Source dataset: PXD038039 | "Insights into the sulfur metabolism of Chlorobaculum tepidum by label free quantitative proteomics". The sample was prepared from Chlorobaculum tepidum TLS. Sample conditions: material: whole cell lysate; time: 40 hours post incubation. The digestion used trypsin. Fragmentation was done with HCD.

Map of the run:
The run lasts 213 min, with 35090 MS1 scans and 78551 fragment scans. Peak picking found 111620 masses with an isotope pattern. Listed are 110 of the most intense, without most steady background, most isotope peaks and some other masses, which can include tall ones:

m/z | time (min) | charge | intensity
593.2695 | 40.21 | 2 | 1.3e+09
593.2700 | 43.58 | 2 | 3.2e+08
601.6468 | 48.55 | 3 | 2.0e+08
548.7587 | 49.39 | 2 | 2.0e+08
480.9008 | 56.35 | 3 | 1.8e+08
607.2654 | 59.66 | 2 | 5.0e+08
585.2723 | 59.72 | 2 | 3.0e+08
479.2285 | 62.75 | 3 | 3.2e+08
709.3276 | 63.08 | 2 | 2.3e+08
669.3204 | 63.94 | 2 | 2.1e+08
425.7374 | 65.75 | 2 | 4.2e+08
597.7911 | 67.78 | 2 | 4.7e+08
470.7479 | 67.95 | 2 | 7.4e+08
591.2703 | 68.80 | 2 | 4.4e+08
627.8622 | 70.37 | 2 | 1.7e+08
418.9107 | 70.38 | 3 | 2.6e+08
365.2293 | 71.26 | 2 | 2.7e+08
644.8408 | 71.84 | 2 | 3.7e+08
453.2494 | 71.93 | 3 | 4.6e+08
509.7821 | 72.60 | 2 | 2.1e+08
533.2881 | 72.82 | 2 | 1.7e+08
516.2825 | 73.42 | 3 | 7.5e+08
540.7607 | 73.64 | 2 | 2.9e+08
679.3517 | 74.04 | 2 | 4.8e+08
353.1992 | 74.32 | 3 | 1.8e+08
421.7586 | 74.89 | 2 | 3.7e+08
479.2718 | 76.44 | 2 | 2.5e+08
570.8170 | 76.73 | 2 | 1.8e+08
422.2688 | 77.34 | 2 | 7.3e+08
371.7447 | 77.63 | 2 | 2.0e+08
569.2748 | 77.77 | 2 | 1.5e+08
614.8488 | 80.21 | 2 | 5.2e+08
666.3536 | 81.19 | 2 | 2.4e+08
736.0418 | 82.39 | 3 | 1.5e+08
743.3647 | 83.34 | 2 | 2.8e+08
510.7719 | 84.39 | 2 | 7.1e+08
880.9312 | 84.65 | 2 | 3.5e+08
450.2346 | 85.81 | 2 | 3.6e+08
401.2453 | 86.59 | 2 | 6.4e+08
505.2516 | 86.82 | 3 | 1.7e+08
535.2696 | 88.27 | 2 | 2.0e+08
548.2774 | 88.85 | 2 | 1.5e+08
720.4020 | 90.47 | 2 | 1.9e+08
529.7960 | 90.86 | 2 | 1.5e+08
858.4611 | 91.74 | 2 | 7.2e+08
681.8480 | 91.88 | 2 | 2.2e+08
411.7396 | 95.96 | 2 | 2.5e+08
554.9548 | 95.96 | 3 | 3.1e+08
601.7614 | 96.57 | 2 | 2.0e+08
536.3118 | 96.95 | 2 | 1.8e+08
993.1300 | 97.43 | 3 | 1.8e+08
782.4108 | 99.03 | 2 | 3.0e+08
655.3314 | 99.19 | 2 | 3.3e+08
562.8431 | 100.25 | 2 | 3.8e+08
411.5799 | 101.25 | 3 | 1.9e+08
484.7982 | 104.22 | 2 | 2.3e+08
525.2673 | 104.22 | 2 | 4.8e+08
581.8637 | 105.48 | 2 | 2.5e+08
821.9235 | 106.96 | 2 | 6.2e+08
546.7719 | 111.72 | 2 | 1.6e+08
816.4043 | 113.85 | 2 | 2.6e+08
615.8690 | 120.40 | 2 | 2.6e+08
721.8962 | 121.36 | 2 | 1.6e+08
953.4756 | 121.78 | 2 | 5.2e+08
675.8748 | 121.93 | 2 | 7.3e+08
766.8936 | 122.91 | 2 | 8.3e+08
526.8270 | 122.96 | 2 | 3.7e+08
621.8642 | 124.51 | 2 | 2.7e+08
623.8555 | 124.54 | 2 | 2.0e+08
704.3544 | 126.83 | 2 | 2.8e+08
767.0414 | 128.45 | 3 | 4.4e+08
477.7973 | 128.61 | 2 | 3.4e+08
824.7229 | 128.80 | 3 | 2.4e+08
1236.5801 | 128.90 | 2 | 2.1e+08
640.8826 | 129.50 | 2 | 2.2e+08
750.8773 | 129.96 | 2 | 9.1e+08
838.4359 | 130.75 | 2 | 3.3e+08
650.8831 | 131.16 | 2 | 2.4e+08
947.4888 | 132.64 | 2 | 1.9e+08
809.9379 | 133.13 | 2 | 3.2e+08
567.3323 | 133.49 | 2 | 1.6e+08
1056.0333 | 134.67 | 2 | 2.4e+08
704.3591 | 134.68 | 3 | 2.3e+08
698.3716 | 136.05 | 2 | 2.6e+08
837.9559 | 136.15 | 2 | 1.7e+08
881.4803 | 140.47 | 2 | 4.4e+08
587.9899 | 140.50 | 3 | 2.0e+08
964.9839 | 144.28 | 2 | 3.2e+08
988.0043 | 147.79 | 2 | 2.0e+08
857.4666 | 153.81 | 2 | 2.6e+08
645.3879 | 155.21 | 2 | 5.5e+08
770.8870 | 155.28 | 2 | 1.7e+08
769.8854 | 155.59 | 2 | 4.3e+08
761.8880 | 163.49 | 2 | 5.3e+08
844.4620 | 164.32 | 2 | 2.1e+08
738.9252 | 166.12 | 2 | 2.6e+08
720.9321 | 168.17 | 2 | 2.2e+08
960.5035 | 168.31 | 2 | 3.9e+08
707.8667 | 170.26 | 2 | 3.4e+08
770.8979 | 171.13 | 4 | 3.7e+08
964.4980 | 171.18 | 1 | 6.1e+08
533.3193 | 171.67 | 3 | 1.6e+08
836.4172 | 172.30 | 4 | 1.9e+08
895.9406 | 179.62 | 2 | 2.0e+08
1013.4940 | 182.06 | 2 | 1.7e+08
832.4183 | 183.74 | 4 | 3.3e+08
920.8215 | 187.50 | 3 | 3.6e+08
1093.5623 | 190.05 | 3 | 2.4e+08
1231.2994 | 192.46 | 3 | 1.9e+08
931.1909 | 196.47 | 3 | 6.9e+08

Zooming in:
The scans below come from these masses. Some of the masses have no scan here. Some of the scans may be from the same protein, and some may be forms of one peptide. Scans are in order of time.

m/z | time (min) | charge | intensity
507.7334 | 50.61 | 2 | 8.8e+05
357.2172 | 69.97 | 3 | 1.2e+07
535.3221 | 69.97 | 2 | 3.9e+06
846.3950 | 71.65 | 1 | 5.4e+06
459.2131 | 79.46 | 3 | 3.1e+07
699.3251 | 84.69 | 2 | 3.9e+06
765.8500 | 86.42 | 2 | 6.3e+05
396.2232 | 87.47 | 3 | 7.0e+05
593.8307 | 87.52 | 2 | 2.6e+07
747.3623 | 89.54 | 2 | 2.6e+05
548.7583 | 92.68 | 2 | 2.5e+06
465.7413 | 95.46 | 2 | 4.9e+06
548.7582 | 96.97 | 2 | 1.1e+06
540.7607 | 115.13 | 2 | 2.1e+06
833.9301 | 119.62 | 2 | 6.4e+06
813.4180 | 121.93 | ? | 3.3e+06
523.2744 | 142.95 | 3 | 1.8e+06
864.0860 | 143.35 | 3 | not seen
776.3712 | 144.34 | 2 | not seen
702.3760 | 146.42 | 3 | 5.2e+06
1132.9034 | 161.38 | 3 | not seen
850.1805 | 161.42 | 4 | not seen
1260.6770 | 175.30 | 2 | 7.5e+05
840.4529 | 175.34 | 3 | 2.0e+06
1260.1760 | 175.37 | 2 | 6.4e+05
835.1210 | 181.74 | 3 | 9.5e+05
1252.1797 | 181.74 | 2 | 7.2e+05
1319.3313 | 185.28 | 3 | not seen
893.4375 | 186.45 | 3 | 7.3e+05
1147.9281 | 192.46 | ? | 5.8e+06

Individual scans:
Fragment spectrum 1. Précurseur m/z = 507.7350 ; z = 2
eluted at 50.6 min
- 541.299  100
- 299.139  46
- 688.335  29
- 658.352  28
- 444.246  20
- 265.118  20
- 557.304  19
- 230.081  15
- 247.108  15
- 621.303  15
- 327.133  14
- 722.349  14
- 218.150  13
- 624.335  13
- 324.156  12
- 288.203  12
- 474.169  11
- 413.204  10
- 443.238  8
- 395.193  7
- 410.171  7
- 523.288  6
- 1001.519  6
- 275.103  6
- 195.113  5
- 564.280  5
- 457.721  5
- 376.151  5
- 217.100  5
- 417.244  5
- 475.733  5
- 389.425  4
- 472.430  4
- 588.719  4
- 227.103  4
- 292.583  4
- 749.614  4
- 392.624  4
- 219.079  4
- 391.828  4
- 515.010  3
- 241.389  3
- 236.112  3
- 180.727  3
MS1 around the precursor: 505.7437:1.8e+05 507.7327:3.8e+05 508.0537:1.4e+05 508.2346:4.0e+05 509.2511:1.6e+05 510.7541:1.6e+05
Proposed peptide: YYM[Oxidation]PPEAK
Probability: 99%
From: Oxaloacetate decarboxylase, alpha subunit (oadA, Q8KE56)
Ions assigned: {"195.113": "internal-PP", "218.150": "y2", "227.103": "internal-PE", "299.139": "a2", "324.156": "internal-PPE", "327.133": "b2", "395.193": "internal-PPEA", "410.171": "b3-CH4SO", "444.246": "y4", "474.169": "b3", "475.733": "precursor-CH4SO^2", "523.288": "y5-H2O", "541.299": "y5", "624.335": "y6-CH4SO", "688.335": "y6"}

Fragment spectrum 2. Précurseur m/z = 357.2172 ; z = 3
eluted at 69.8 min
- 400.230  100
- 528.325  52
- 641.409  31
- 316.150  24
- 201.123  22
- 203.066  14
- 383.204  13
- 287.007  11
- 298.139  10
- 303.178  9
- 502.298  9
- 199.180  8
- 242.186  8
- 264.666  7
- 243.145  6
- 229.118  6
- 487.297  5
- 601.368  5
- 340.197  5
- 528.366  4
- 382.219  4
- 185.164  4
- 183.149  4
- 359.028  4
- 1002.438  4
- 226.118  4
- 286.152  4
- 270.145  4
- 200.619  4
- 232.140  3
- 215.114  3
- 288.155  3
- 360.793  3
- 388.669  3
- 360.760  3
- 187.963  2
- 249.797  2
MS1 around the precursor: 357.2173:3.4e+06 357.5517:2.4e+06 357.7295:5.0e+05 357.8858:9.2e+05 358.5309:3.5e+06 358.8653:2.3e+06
Proposed peptide: LSDLIKPAGR
Probability: 99%
From: Oxaloacetate decarboxylase, alpha subunit (oadA, Q8KE56)
Ions assigned: {"200.619": "y4^2", "201.123": "b2", "203.066": "internal-SD", "215.114": "y2-NH3", "226.118": "internal-PAG", "229.118": "internal-DL", "232.140": "y2", "242.186": "internal-IK", "264.666": "y5^2", "286.152": "y3-NH3", "288.155": "a3", "298.139": "b3-H2O", "303.178": "y3", "316.150": "b3", "382.219": "y4-H2O", "383.204": "y4-NH3", "400.230": "y4", "528.325": "y5", "641.409": "y6"}

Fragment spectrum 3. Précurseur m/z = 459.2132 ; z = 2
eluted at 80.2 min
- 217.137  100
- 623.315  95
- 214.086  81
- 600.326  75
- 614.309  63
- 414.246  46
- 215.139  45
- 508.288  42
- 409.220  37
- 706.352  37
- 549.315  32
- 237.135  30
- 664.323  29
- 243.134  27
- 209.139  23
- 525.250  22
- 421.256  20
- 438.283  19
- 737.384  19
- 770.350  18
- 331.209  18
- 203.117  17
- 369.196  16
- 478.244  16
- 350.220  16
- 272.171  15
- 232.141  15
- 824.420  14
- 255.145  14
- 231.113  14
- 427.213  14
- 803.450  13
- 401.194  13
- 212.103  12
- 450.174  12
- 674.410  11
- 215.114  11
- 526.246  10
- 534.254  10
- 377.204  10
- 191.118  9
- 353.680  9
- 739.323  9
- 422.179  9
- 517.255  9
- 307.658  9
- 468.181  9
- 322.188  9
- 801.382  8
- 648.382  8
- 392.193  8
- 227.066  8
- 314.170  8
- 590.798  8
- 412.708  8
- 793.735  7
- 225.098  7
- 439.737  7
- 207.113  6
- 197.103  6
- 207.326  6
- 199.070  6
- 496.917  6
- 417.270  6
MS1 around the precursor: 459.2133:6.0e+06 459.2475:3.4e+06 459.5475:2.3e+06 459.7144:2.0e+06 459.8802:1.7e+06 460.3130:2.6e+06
Proposed peptide: FM[Oxidation]DVSFR
Probability: 99%
From: Oxaloacetate decarboxylase, alpha subunit (oadA, Q8KE56)
Ions assigned: {"231.113": "b2-CH4SO", "322.188": "y2", "392.193": "y3-NH3", "409.220": "y3", "427.213": "precursor-CH4SO^2", "508.288": "y4", "623.315": "y5", "706.352": "y6-CH4SO", "770.350": "y6"}
Probably mixed in: MLENSHWM[Oxidation]VGR (3+), giving y2 232.141, y3 331.209, y4 478.244, y5 664.323, y6 801.382

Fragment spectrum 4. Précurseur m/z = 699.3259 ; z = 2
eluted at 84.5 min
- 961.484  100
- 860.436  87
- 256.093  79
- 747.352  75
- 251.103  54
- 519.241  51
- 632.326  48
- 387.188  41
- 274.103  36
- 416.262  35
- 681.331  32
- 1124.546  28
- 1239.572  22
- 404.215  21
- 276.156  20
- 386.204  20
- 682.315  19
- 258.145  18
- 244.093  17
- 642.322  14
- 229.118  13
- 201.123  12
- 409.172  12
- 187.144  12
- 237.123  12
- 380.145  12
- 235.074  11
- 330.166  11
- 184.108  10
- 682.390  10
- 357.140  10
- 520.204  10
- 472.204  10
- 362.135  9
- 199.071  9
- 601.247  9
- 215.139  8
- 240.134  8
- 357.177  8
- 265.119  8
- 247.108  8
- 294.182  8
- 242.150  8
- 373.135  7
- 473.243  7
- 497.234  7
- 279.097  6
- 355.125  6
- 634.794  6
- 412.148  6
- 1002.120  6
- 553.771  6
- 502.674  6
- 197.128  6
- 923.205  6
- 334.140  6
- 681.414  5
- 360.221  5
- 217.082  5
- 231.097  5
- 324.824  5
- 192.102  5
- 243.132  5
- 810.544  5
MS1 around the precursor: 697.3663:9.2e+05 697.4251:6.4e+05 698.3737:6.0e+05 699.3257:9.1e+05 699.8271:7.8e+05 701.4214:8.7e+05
Proposed peptide: GTDYTLDIDQEK
Probability: 99%
From: Oxaloacetate decarboxylase, alpha subunit (oadA, Q8KE56)
Ions assigned: {"187.144": "internal-TL-CO", "197.128": "internal-TL-H2O", "199.071": "internal-TD-H2O", "201.123": "internal-LD-CO", "215.139": "internal-TL", "217.082": "internal-TD", "229.118": "internal-LD", "237.123": "internal-YT-CO", "244.093": "internal-DQ", "247.108": "internal-YT-H2O", "251.103": "internal-DY-CO", "256.093": "b3-H2O", "258.145": "y2-H2O", "265.119": "internal-YT", "274.103": "b3", "276.156": "y2", "279.097": "internal-DY", "330.166": "internal-TLD", "355.125": "internal-DQE-H2O", "357.177": "internal-IDQ", "362.135": "internal-TDY-H2O", "373.135": "internal-DQE", "380.145": "internal-TDY", "386.204": "y3-H2O", "387.188": "y3-NH3", "404.215": "y3", "472.204": "internal-DIDQ", "519.241": "y4", "520.204": "b5-H2O", "553.771": "y9-H2O^2", "632.326": "y5", "747.352": "y6", "860.436": "y7", "961.484": "y8", "1124.546": "y9", "1239.572": "y10"}

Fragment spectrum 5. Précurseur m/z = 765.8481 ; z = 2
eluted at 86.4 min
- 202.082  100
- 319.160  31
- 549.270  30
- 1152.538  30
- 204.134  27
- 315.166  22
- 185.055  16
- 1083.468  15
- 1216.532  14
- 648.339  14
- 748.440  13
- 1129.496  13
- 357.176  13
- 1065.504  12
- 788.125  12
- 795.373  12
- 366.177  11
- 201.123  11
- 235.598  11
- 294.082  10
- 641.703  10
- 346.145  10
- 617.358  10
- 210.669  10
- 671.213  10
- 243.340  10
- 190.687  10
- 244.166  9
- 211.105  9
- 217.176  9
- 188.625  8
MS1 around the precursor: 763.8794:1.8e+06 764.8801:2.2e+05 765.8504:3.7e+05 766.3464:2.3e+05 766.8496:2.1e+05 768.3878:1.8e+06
Proposed peptide: SNLSGNYM[Oxidation]VMVDGK
Probability: 99%
From: Oxaloacetate decarboxylase, alpha subunit (oadA, Q8KE56)
Ions assigned: {"185.055": "b2-NH3", "201.123": "internal-LS", "202.082": "b2", "204.134": "y2", "315.166": "b3", "319.160": "y3", "346.145": "internal-MVD", "549.270": "y5", "648.339": "y6", "795.373": "y7", "1065.504": "y10-CH4SO", "1129.496": "y10", "1152.538": "y11-CH4SO", "1216.532": "y11"}

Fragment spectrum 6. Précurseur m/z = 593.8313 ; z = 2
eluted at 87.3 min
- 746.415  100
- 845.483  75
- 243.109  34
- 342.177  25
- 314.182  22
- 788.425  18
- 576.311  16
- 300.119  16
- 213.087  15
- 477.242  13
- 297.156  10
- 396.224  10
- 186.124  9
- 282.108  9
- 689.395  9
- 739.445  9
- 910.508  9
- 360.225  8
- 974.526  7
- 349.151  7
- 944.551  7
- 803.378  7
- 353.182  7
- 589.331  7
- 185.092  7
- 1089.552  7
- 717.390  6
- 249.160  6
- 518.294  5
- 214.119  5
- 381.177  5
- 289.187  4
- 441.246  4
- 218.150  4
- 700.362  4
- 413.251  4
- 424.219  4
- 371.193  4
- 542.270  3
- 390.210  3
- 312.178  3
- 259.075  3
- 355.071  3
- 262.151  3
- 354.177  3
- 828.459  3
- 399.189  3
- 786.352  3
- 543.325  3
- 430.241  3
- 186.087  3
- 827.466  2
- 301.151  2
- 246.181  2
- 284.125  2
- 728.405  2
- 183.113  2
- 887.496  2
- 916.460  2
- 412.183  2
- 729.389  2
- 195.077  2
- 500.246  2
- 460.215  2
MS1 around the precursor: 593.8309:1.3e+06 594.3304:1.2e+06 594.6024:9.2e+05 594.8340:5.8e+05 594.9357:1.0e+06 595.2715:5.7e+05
Proposed peptide: GANVVGLVSQSR
Probability: 99%
From: Oxaloacetate decarboxylase, alpha subunit (oadA, Q8KE56)
Ions assigned: {"186.087": "internal-AN", "186.124": "internal-NV-CO", "214.119": "internal-NV", "243.109": "b3", "262.151": "y2", "314.182": "a4", "342.177": "b4", "390.210": "y3", "413.251": "a5", "424.219": "b5-NH3", "441.246": "b5", "460.215": "y4-NH3", "477.242": "y4", "576.311": "y5", "689.395": "y6", "728.405": "y7-H2O", "729.389": "y7-NH3", "746.415": "y7", "827.466": "y8-H2O", "828.459": "y8-NH3", "845.483": "y8", "944.551": "y9"}
Probably mixed in: LYGNPVIASPR (2+), giving y4 430.241, y5 543.325, y7 739.445, y9 910.508

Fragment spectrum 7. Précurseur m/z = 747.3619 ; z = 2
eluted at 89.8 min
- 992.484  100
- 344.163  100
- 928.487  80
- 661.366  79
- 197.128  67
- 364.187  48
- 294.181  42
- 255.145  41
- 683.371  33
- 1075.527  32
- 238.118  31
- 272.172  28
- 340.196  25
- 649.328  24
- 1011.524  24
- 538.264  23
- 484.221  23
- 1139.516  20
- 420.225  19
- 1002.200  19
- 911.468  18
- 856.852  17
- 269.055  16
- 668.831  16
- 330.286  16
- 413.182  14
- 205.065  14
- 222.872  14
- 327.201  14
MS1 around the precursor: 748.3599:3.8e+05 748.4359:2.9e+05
Proposed peptide: GTPVM[Oxidation]PSM[Oxidation]PGNVFK
Probability: 90%
From: Oxaloacetate decarboxylase, alpha subunit (oadA, Q8KE56)
Ions assigned: {"238.118": "b3-H2O", "294.181": "y2", "344.163": "internal-PVM[Oxidation]", "484.221": "b5-H2O", "661.366": "y6", "928.487": "y9-CH4SO", "992.484": "y9", "1075.527": "y10-CH4SO", "1139.516": "y10"}

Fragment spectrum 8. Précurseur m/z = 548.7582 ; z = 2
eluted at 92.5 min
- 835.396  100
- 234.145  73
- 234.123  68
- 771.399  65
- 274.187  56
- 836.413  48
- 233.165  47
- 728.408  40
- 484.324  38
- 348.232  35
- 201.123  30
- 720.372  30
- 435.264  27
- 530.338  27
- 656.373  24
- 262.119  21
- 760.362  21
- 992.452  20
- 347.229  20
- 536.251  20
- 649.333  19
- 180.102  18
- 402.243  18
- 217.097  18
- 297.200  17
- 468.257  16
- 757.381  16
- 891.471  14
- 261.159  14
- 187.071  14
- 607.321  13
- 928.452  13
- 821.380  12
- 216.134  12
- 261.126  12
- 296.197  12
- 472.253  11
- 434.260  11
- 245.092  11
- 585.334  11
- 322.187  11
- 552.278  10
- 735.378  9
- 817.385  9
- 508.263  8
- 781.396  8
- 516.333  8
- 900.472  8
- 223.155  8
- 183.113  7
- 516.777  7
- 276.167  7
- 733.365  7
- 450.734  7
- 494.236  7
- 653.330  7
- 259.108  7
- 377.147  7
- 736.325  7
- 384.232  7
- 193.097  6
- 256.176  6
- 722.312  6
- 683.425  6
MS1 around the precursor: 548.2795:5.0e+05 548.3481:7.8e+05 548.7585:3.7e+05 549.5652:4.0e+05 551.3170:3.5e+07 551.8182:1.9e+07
Proposed peptide: NFDALM[Oxidation]DVR
Probability: 99%
From: Oxaloacetate decarboxylase, alpha subunit (oadA, Q8KE56)
Ions assigned: {"234.123": "a2", "245.092": "b2-NH3", "256.176": "y2-H2O", "262.119": "b2", "274.187": "y2", "377.147": "b3", "472.253": "y4-CH4SO", "536.251": "y4", "585.334": "y5-CH4SO", "649.333": "y5", "656.373": "y6-CH4SO", "720.372": "y6", "771.399": "y7-CH4SO", "817.385": "y7-H2O", "835.396": "y7"}

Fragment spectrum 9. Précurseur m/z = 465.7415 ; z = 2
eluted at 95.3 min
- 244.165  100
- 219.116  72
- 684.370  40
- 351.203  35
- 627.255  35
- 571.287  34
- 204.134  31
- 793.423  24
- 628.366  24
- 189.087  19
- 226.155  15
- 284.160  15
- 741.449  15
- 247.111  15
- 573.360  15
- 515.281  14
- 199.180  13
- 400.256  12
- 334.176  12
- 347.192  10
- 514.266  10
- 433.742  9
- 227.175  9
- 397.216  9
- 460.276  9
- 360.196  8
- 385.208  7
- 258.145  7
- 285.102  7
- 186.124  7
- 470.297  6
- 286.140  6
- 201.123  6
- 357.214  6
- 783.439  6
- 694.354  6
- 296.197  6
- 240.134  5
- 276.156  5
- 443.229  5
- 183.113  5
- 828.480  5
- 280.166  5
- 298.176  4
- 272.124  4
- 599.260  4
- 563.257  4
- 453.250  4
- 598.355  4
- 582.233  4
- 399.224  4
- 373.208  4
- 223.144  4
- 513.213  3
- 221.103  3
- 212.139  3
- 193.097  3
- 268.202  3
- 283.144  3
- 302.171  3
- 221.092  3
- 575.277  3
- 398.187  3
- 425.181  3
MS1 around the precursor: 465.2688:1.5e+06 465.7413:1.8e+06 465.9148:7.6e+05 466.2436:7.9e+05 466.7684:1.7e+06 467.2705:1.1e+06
Proposed peptide: M[Oxidation]VLGYFGK
Probability: 99%
From: Oxaloacetate decarboxylase, alpha subunit (oadA, Q8KE56)
Ions assigned: {"183.113": "b2-CH4SO", "186.124": "y2-H2O", "204.134": "y2", "219.116": "a2", "247.111": "b2", "296.197": "b3-CH4SO", "334.176": "y3-NH3", "351.203": "y3", "360.196": "b3", "425.181": "internal-GYFG", "433.742": "precursor-CH4SO^2", "514.266": "y4", "571.287": "y5", "684.370": "y6", "783.439": "y7"}
Probably mixed in: TSLLDGVPK (2+), giving b2 189.087, y2 244.165, b3 302.171, y4 400.256, y5 515.281, y6 628.366, y7 741.449, y8 828.480

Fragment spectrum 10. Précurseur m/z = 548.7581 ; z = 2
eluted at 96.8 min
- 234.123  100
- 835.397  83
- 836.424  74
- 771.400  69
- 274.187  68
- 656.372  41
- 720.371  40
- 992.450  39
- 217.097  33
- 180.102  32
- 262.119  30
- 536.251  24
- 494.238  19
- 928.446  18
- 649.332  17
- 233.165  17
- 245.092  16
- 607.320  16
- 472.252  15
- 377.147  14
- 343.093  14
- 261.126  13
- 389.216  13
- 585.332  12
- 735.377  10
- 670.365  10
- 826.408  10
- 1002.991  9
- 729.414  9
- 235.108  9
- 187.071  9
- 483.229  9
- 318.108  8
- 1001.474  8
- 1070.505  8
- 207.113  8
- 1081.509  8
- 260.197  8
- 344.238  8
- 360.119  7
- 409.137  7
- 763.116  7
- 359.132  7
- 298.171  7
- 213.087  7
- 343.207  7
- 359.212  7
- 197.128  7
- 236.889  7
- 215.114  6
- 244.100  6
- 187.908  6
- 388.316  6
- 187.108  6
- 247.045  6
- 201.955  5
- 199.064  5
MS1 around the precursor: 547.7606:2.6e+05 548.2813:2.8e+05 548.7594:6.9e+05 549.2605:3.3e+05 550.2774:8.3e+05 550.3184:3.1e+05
Same precursor as scan 8, but 4 min later. Shared peaks include scan 8's b2, b3, y2, y4, y5, y6 and y7.
Proposed peptide: NFDALM[Oxidation]DVR
Probability: 99%
From: Oxaloacetate decarboxylase, alpha subunit (oadA, Q8KE56)
Ions assigned: {"187.071": "internal-DA", "234.123": "a2", "245.092": "b2-NH3", "262.119": "b2", "274.187": "y2", "359.132": "b3-H2O", "360.119": "b3-NH3", "377.147": "b3", "389.216": "y3", "472.252": "y4-CH4SO", "483.229": "y8-NH3^2", "536.251": "y4", "585.332": "y5-CH4SO", "649.332": "y5", "656.372": "y6-CH4SO", "720.371": "y6", "771.400": "y7-CH4SO", "835.397": "y7"}
Probably mixed in: LM[Oxidation]TQLFGDR (2+), giving b2 261.126, y4 494.238, y5 607.320, y6 735.377, y7 836.424

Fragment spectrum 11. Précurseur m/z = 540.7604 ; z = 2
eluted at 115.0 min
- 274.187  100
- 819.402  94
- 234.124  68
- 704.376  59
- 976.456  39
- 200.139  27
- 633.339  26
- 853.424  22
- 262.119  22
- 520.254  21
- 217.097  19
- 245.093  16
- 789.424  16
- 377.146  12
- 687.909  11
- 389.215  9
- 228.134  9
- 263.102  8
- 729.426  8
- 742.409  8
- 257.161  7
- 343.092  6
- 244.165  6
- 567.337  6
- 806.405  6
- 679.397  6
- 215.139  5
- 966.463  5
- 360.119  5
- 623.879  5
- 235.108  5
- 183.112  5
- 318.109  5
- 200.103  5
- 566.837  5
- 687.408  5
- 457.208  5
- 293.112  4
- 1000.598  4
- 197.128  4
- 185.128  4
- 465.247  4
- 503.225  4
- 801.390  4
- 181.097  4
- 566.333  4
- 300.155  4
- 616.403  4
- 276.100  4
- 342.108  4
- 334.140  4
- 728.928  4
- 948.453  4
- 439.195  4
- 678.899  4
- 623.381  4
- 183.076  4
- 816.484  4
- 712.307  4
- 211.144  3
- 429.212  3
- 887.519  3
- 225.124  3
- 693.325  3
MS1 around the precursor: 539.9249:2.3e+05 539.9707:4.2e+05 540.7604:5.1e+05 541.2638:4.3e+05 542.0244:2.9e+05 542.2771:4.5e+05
Compared with scan 10, this peptide measures about 16.00 Da lighter. The peaks in common include scan 10's b2, b3, y2 and y3. Shifted by that mass: scan 10's y4 to 520.254, y5 to 633.339, y6 to 704.376, y7 to 819.402.
Proposed peptide: NFDALMDVR
Probability: 99%
From: Oxaloacetate decarboxylase, alpha subunit (oadA, Q8KE56)
Ions assigned: {"185.128": "internal-AL", "234.124": "a2", "235.108": "internal-FD-CO", "245.093": "b2-NH3", "257.161": "y2-NH3", "262.119": "b2", "263.102": "internal-FD", "274.187": "y2", "300.155": "internal-DAL", "334.140": "internal-FDA", "360.119": "b3-NH3", "377.146": "b3", "389.215": "y3", "503.225": "y4-NH3", "520.254": "y4", "633.339": "y5", "704.376": "y6", "801.390": "y7-H2O", "819.402": "y7", "948.453": "y8-H2O", "966.463": "y8"}

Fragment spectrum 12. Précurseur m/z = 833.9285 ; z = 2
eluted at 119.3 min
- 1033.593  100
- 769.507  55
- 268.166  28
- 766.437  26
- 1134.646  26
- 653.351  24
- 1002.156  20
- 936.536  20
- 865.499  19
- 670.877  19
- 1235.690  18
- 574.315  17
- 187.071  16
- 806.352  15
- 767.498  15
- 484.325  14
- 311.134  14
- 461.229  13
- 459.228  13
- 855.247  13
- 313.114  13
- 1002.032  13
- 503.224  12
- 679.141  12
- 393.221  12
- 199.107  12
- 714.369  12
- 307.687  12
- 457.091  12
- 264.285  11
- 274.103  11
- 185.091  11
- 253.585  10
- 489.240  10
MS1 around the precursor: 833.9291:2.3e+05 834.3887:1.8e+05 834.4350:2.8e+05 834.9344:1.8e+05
Proposed peptide: DASGTTTPAVIYETIK
Probability: 99%
From: Oxaloacetate decarboxylase, alpha subunit (oadA, Q8KE56)
Ions assigned: {"187.071": "b2", "199.107": "internal-TP", "268.166": "internal-PAV", "274.103": "b3", "313.114": "b4-H2O", "653.351": "y5", "766.437": "y6", "865.499": "y7", "936.536": "y8", "1033.593": "y9", "1134.646": "y10", "1235.690": "y11"}

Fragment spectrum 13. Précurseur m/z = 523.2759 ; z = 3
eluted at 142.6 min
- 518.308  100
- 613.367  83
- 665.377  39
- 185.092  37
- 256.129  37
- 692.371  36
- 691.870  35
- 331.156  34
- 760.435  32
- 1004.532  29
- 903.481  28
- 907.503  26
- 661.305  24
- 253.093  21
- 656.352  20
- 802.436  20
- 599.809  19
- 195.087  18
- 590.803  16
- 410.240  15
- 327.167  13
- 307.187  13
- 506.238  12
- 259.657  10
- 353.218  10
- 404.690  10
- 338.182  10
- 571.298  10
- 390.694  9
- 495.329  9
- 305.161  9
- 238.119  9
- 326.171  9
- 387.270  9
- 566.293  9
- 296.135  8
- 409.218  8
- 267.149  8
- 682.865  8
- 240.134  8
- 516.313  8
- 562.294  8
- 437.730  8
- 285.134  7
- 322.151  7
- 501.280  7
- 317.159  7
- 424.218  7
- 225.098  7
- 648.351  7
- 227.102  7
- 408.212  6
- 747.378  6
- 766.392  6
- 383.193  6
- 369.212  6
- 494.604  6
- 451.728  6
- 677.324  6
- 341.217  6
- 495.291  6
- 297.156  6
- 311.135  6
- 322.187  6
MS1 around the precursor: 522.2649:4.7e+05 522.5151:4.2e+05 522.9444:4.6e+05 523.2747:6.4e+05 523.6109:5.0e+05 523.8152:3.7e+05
Proposed peptide: DHGTLHFFPEVIR
Probability: 90%
From: Oxaloacetate decarboxylase, alpha subunit (oadA, Q8KE56)
Ions assigned: {"225.098": "a2", "253.093": "b2", "296.135": "internal-HGT", "307.187": "y5^2", "322.151": "b6-H2O^2", "326.171": "internal-PEV", "331.156": "b6^2", "387.270": "y3", "404.690": "b7^2", "409.218": "internal-HGTL", "506.238": "b5-H2O", "516.313": "y4", "613.367": "y5", "661.305": "b6", "760.435": "y6", "907.503": "y7"}

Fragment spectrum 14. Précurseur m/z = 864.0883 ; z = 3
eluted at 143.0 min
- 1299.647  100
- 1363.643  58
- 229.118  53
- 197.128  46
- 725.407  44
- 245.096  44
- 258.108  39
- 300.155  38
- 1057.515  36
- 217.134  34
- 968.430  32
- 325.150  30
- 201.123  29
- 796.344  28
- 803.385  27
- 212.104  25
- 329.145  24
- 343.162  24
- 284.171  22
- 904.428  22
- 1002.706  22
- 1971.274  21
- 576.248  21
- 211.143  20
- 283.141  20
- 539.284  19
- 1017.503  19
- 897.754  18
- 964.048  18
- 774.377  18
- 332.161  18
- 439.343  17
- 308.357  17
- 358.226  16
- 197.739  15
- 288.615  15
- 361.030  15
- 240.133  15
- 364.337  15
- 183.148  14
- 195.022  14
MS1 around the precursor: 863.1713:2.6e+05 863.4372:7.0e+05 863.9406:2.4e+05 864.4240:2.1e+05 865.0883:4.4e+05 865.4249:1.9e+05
Proposed peptide: EVNPVIPFSPM[Oxidation]PGGALTANTQM[Oxidation]MR
Probability: 55%
Lower-ranked matches: EVNPVIPFSPM[Oxidation]PGGALTANTQMM[Oxidation]R, 35%
Same sequence; the site is what is uncertain.
From: Oxaloacetate decarboxylase, alpha subunit (oadA, Q8KE56)
Ions assigned, assuming the first: {"201.123": "a2", "212.104": "internal-PGG", "229.118": "b2", "283.141": "internal-PGGA", "325.150": "b3-H2O", "332.161": "internal-PFS", "343.162": "b3", "539.284": "b5", "576.248": "internal-PFSPM[Oxidation]", "796.344": "y6", "803.385": "y7-CH4SO", "904.428": "y8-CH4SO", "968.430": "y8", "1299.647": "y13-CH4SO", "1363.643": "y13"}

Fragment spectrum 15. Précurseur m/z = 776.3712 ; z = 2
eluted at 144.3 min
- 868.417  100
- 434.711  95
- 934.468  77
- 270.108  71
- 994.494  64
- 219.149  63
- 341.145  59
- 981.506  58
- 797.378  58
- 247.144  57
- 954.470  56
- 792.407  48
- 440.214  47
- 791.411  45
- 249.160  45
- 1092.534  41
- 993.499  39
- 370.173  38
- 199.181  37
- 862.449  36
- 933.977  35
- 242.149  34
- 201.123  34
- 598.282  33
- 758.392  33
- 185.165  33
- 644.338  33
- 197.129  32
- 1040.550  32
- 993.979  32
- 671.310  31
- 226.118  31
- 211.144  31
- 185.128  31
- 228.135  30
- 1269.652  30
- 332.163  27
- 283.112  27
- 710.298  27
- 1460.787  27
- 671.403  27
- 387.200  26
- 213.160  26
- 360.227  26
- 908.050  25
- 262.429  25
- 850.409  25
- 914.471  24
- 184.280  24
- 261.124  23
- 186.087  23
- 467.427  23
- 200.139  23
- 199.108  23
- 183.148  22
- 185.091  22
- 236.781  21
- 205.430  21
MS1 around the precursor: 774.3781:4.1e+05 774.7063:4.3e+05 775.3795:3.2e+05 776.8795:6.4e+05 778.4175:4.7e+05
Proposed peptide: PGDAVSAAQALM[Oxidation]YIE
Probability: 99%
From: Oxaloacetate decarboxylase, alpha subunit (oadA, Q8KE56)
Ions assigned: {"270.108": "b3", "332.163": "internal-ALM[Oxidation]", "341.145": "b4", "440.214": "b5", "598.282": "b7", "797.378": "b9", "850.409": "b10-H2O", "868.417": "b10", "981.506": "b11"}

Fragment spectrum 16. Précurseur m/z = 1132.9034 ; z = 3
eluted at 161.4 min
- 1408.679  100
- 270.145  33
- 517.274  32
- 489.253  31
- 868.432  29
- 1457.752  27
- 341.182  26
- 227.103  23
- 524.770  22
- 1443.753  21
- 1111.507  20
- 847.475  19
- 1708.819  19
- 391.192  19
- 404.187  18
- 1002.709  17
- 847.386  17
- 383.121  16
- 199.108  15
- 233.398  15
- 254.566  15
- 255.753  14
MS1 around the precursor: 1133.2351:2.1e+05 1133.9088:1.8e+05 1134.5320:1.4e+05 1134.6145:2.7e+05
Proposed peptide: TPAAPDPEVVALASEQLGLEPTVQDVHDINDR
Probability: 90%
From: Oxaloacetate decarboxylase, alpha subunit (oadA, Q8KE56)
Ions assigned: {"199.108": "b2", "227.103": "internal-PE", "270.145": "b3", "341.182": "b4", "404.187": "y3", "517.274": "y4", "868.432": "y7", "1111.507": "y9", "1408.679": "y12"}

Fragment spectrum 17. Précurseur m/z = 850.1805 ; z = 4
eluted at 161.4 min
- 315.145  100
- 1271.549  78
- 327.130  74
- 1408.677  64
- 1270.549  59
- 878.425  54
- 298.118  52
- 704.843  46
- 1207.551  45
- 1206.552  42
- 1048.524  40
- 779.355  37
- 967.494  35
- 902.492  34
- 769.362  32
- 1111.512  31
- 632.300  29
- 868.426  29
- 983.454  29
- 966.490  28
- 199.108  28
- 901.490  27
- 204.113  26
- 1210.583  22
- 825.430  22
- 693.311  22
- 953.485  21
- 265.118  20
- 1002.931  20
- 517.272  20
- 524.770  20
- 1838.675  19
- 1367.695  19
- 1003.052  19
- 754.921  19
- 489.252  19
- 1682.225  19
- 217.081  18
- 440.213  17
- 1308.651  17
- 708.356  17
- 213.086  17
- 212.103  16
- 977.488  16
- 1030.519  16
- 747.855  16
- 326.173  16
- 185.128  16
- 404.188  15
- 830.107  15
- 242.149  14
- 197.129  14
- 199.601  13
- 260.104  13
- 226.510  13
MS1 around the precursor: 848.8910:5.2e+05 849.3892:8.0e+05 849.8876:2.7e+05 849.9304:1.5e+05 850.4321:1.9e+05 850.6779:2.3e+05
Proposed peptide: TPAAPDPEVVALASEQLGLEPTVQDVHDINDR selected as M+1
Probability: 90%
From: Oxaloacetate decarboxylase, alpha subunit (oadA, Q8KE56)
Ions assigned: {"199.108": "b2", "242.149": "a3", "326.173": "internal-PEV", "404.188": "y3", "517.272": "y4", "632.300": "y5", "704.843": "y12^2", "769.362": "y6", "779.355": "b8", "868.426": "y7", "878.425": "b9", "977.488": "b10", "983.454": "y8", "1030.519": "b11-H2O", "1048.524": "b11", "1111.512": "y9", "1210.583": "y10", "1408.677": "y12"}

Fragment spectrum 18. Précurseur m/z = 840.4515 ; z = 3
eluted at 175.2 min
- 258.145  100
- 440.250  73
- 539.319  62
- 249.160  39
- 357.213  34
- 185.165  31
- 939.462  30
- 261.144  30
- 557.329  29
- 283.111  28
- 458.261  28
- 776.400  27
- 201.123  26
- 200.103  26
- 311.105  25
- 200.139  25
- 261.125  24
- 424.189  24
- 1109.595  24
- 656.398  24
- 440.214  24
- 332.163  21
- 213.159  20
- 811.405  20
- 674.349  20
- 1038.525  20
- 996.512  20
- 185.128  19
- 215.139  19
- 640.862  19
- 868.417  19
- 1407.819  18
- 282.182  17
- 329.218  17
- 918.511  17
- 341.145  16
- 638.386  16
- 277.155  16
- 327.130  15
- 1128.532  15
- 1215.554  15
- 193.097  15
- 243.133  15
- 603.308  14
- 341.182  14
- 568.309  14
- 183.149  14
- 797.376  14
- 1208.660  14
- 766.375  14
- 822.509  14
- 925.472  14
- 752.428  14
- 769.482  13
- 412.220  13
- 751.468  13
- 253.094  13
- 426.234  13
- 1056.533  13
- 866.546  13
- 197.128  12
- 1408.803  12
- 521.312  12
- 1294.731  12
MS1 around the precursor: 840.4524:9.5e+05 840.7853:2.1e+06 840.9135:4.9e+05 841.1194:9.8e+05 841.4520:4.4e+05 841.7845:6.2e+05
Proposed peptide: SGIVTVVLAKPGDAVSAAQALM[Oxidation]YIE
Probability: 90%
From: Oxaloacetate decarboxylase, alpha subunit (oadA, Q8KE56)
Ions assigned: {"243.133": "y2-H2O", "258.145": "b3", "261.144": "y2", "329.218": "a4", "332.163": "internal-ALM[Oxidation]", "341.145": "internal-PGDA", "357.213": "b4", "424.189": "internal-LM[Oxidation]Y", "440.214": "internal-PGDAV", "440.250": "b5-H2O", "458.261": "b5", "539.319": "b6-H2O", "557.329": "b6", "638.386": "b7-H2O", "656.398": "b7", "751.468": "b8-H2O", "769.482": "b8", "822.509": "b9-H2O", "918.511": "b20^2", "1407.819": "b15"}

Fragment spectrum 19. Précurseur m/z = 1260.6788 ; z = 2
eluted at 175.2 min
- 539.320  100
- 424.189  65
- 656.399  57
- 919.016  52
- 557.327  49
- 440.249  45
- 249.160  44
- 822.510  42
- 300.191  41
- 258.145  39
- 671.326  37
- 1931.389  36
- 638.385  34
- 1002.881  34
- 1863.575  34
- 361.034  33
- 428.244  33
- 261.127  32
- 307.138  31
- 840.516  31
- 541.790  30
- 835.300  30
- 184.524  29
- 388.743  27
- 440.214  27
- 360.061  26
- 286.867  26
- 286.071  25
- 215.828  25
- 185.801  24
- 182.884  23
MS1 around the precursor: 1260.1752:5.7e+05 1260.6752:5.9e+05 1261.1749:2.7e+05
Proposed peptide: SGIVTVVLAKPGDAVSAAQALM[Oxidation]YIE selected as M+1
Probability: 50%
Lower-ranked matches: SGIVTVVLAKP[Oxidation]GDAVSAAQALMYIE selected as M+1, 5%
Same sequence; the site is what is uncertain.
From: Oxaloacetate decarboxylase, alpha subunit (oadA, Q8KE56), if the peptide is right
Ions assigned, assuming the first: {"258.145": "b3", "300.191": "internal-VTV", "424.189": "internal-LM[Oxidation]Y", "440.214": "internal-PGDAV", "440.249": "b5-H2O", "539.320": "b6-H2O", "557.327": "b6", "638.385": "b7-H2O", "656.399": "b7", "822.510": "b9-H2O", "840.516": "b9"}

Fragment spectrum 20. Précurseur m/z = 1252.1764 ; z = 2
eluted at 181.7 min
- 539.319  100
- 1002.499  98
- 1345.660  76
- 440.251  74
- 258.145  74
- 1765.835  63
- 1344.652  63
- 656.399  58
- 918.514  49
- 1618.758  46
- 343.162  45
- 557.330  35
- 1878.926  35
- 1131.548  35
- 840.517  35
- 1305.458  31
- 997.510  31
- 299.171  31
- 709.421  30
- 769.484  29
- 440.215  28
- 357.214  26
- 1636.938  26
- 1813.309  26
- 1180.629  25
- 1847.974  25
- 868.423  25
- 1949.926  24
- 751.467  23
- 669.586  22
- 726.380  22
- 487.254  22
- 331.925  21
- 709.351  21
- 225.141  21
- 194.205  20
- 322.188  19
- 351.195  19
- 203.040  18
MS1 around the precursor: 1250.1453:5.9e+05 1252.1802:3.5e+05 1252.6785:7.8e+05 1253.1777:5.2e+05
Against scan 18, this peptide measures about 15.99 Da lighter. Shared peaks include scan 18's b3, b4, b6, b7, b8 and b20^2.
Proposed peptide: SGIVTVVLAKPGDAVSAAQALMYIE
Probability: 90%
From: Oxaloacetate decarboxylase, alpha subunit (oadA, Q8KE56)
Ions assigned: {"258.145": "b3", "343.162": "internal-GDAV", "357.214": "b4", "440.215": "internal-PGDAV", "440.251": "b5-H2O", "539.319": "b6-H2O", "557.330": "b6", "656.399": "b7", "751.467": "b8-H2O", "769.484": "b8", "840.517": "b9", "918.514": "b20^2", "1636.938": "b18", "1847.974": "y18"}

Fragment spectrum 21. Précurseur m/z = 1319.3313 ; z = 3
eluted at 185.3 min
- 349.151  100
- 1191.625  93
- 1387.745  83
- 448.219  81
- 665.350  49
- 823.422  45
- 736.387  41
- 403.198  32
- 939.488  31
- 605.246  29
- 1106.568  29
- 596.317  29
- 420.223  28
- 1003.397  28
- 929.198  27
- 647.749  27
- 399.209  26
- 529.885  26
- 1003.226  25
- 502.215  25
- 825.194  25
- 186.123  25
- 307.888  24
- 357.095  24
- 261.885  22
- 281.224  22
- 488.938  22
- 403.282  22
Proposed peptide: SFNVVIADGMVMAQSIASGAQPFVM[Oxidation]PVPTAVSAPQQHR selected as M+1
Probability: 55%
From: Oxaloacetate decarboxylase, alpha subunit (oadA, Q8KE56), if the peptide is right
Ions assigned: {"349.151": "b3", "420.223": "a4", "448.219": "b4", "596.317": "y11^2", "665.350": "y5", "736.387": "y6", "823.422": "y7", "939.488": "y17^2", "1191.625": "y11", "1387.745": "y13"}

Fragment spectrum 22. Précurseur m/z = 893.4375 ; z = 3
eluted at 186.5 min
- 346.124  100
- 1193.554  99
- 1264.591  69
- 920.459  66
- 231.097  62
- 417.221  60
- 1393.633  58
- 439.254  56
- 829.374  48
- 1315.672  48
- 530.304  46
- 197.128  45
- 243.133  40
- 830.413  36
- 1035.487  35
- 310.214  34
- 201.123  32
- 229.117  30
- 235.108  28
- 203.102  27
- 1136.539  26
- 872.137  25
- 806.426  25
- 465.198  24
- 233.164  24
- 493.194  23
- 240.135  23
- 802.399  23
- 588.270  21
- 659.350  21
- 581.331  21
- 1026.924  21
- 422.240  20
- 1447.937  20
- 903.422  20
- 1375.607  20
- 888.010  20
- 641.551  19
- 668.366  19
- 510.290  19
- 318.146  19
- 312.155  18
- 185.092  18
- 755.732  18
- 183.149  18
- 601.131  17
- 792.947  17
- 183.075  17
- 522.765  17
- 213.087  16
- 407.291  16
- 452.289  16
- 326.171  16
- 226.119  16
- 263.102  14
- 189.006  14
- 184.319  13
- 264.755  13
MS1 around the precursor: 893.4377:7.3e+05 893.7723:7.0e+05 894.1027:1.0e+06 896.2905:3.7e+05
Proposed peptide: TEDFLPVLEAAVEAGTDNFEIGGGAR
Probability: 99%
From: Oxaloacetate decarboxylase, alpha subunit (oadA, Q8KE56)
Ions assigned: {"197.128": "internal-PV", "201.123": "internal-VE-CO", "203.102": "a2", "213.087": "b2-H2O", "229.117": "internal-VE", "231.097": "b2", "235.108": "internal-DF-CO", "243.133": "internal-LE", "263.102": "internal-DF", "310.214": "internal-LPV", "346.124": "b3", "417.221": "y5", "439.254": "internal-PVLE", "465.198": "a4", "493.194": "b4", "510.290": "internal-PVLEA", "530.304": "y6", "581.331": "internal-PVLEAA", "588.270": "b5-H2O", "659.350": "y7", "802.399": "b7", "920.459": "y9", "1035.487": "y10", "1136.539": "y11", "1193.554": "y12", "1264.591": "y13", "1393.633": "y14"}

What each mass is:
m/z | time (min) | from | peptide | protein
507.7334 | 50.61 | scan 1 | YYM[Oxidation]PPEAK | oadA
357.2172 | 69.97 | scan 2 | LSDLIKPAGR | oadA
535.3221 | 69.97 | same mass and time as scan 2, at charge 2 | LSDLIKPAGR | oadA
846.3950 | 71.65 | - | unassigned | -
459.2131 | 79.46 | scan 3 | FM[Oxidation]DVSFR | oadA
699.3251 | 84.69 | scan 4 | GTDYTLDIDQEK | oadA
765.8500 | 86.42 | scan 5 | SNLSGNYM[Oxidation]VMVDGK | oadA
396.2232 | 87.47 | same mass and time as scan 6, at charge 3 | GANVVGLVSQSR | oadA
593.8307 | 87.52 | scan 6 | GANVVGLVSQSR | oadA
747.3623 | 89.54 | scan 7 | GTPVM[Oxidation]PSM[Oxidation]PGNVFK | oadA
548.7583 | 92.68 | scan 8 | NFDALM[Oxidation]DVR | oadA
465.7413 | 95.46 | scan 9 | M[Oxidation]VLGYFGK | oadA
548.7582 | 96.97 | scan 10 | NFDALM[Oxidation]DVR | oadA
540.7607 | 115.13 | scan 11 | NFDALMDVR | oadA
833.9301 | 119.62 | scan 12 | DASGTTTPAVIYETIK | oadA
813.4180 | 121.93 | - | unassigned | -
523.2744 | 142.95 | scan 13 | DHGTLHFFPEVIR | oadA
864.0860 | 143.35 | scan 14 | EVNPVIPFSPM[Oxidation]PGGALTANTQM[Oxidation]MR (site uncertain) | oadA
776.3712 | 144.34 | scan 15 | PGDAVSAAQALM[Oxidation]YIE | oadA
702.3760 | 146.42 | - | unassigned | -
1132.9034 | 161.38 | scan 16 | TPAAPDPEVVALASEQLGLEPTVQDVHDINDR | oadA
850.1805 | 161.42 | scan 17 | TPAAPDPEVVALASEQLGLEPTVQDVHDINDR selected as M+1 | oadA
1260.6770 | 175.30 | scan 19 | SGIVTVVLAKPGDAVSAAQALM[Oxidation]YIE selected as M+1 (uncertain) | oadA, if the peptide is right
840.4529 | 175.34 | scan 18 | SGIVTVVLAKPGDAVSAAQALM[Oxidation]YIE | oadA
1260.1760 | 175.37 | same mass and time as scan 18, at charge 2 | SGIVTVVLAKPGDAVSAAQALM[Oxidation]YIE | oadA
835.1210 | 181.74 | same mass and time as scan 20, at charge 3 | SGIVTVVLAKPGDAVSAAQALMYIE | oadA
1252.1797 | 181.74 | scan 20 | SGIVTVVLAKPGDAVSAAQALMYIE | oadA
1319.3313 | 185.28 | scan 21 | SFNVVIADGMVMAQSIASGAQPFVM[Oxidation]PVPTAVSAPQQHR selected as M+1 (uncertain) | oadA, if the peptide is right
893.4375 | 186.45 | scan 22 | TEDFLPVLEAAVEAGTDNFEIGGGAR | oadA
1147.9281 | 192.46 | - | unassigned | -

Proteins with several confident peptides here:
- Scans 1, 2, 3, 4, 5, 6, 7, 8, 9, 10, 11, 12, 13, 14, 15, 16, 17, 18, 20 and 22: 16 peptides of Oxaloacetate decarboxylase, alpha subunit (oadA, Q8KE56). These scans cover residues 6-12, 25-50, 85-96, 116-124, 185-200, 263-274, 289-333, 378-417, 496-519, 558-571 and 603-627 of its 627 residues. Scans 19 and 21 may belong here too.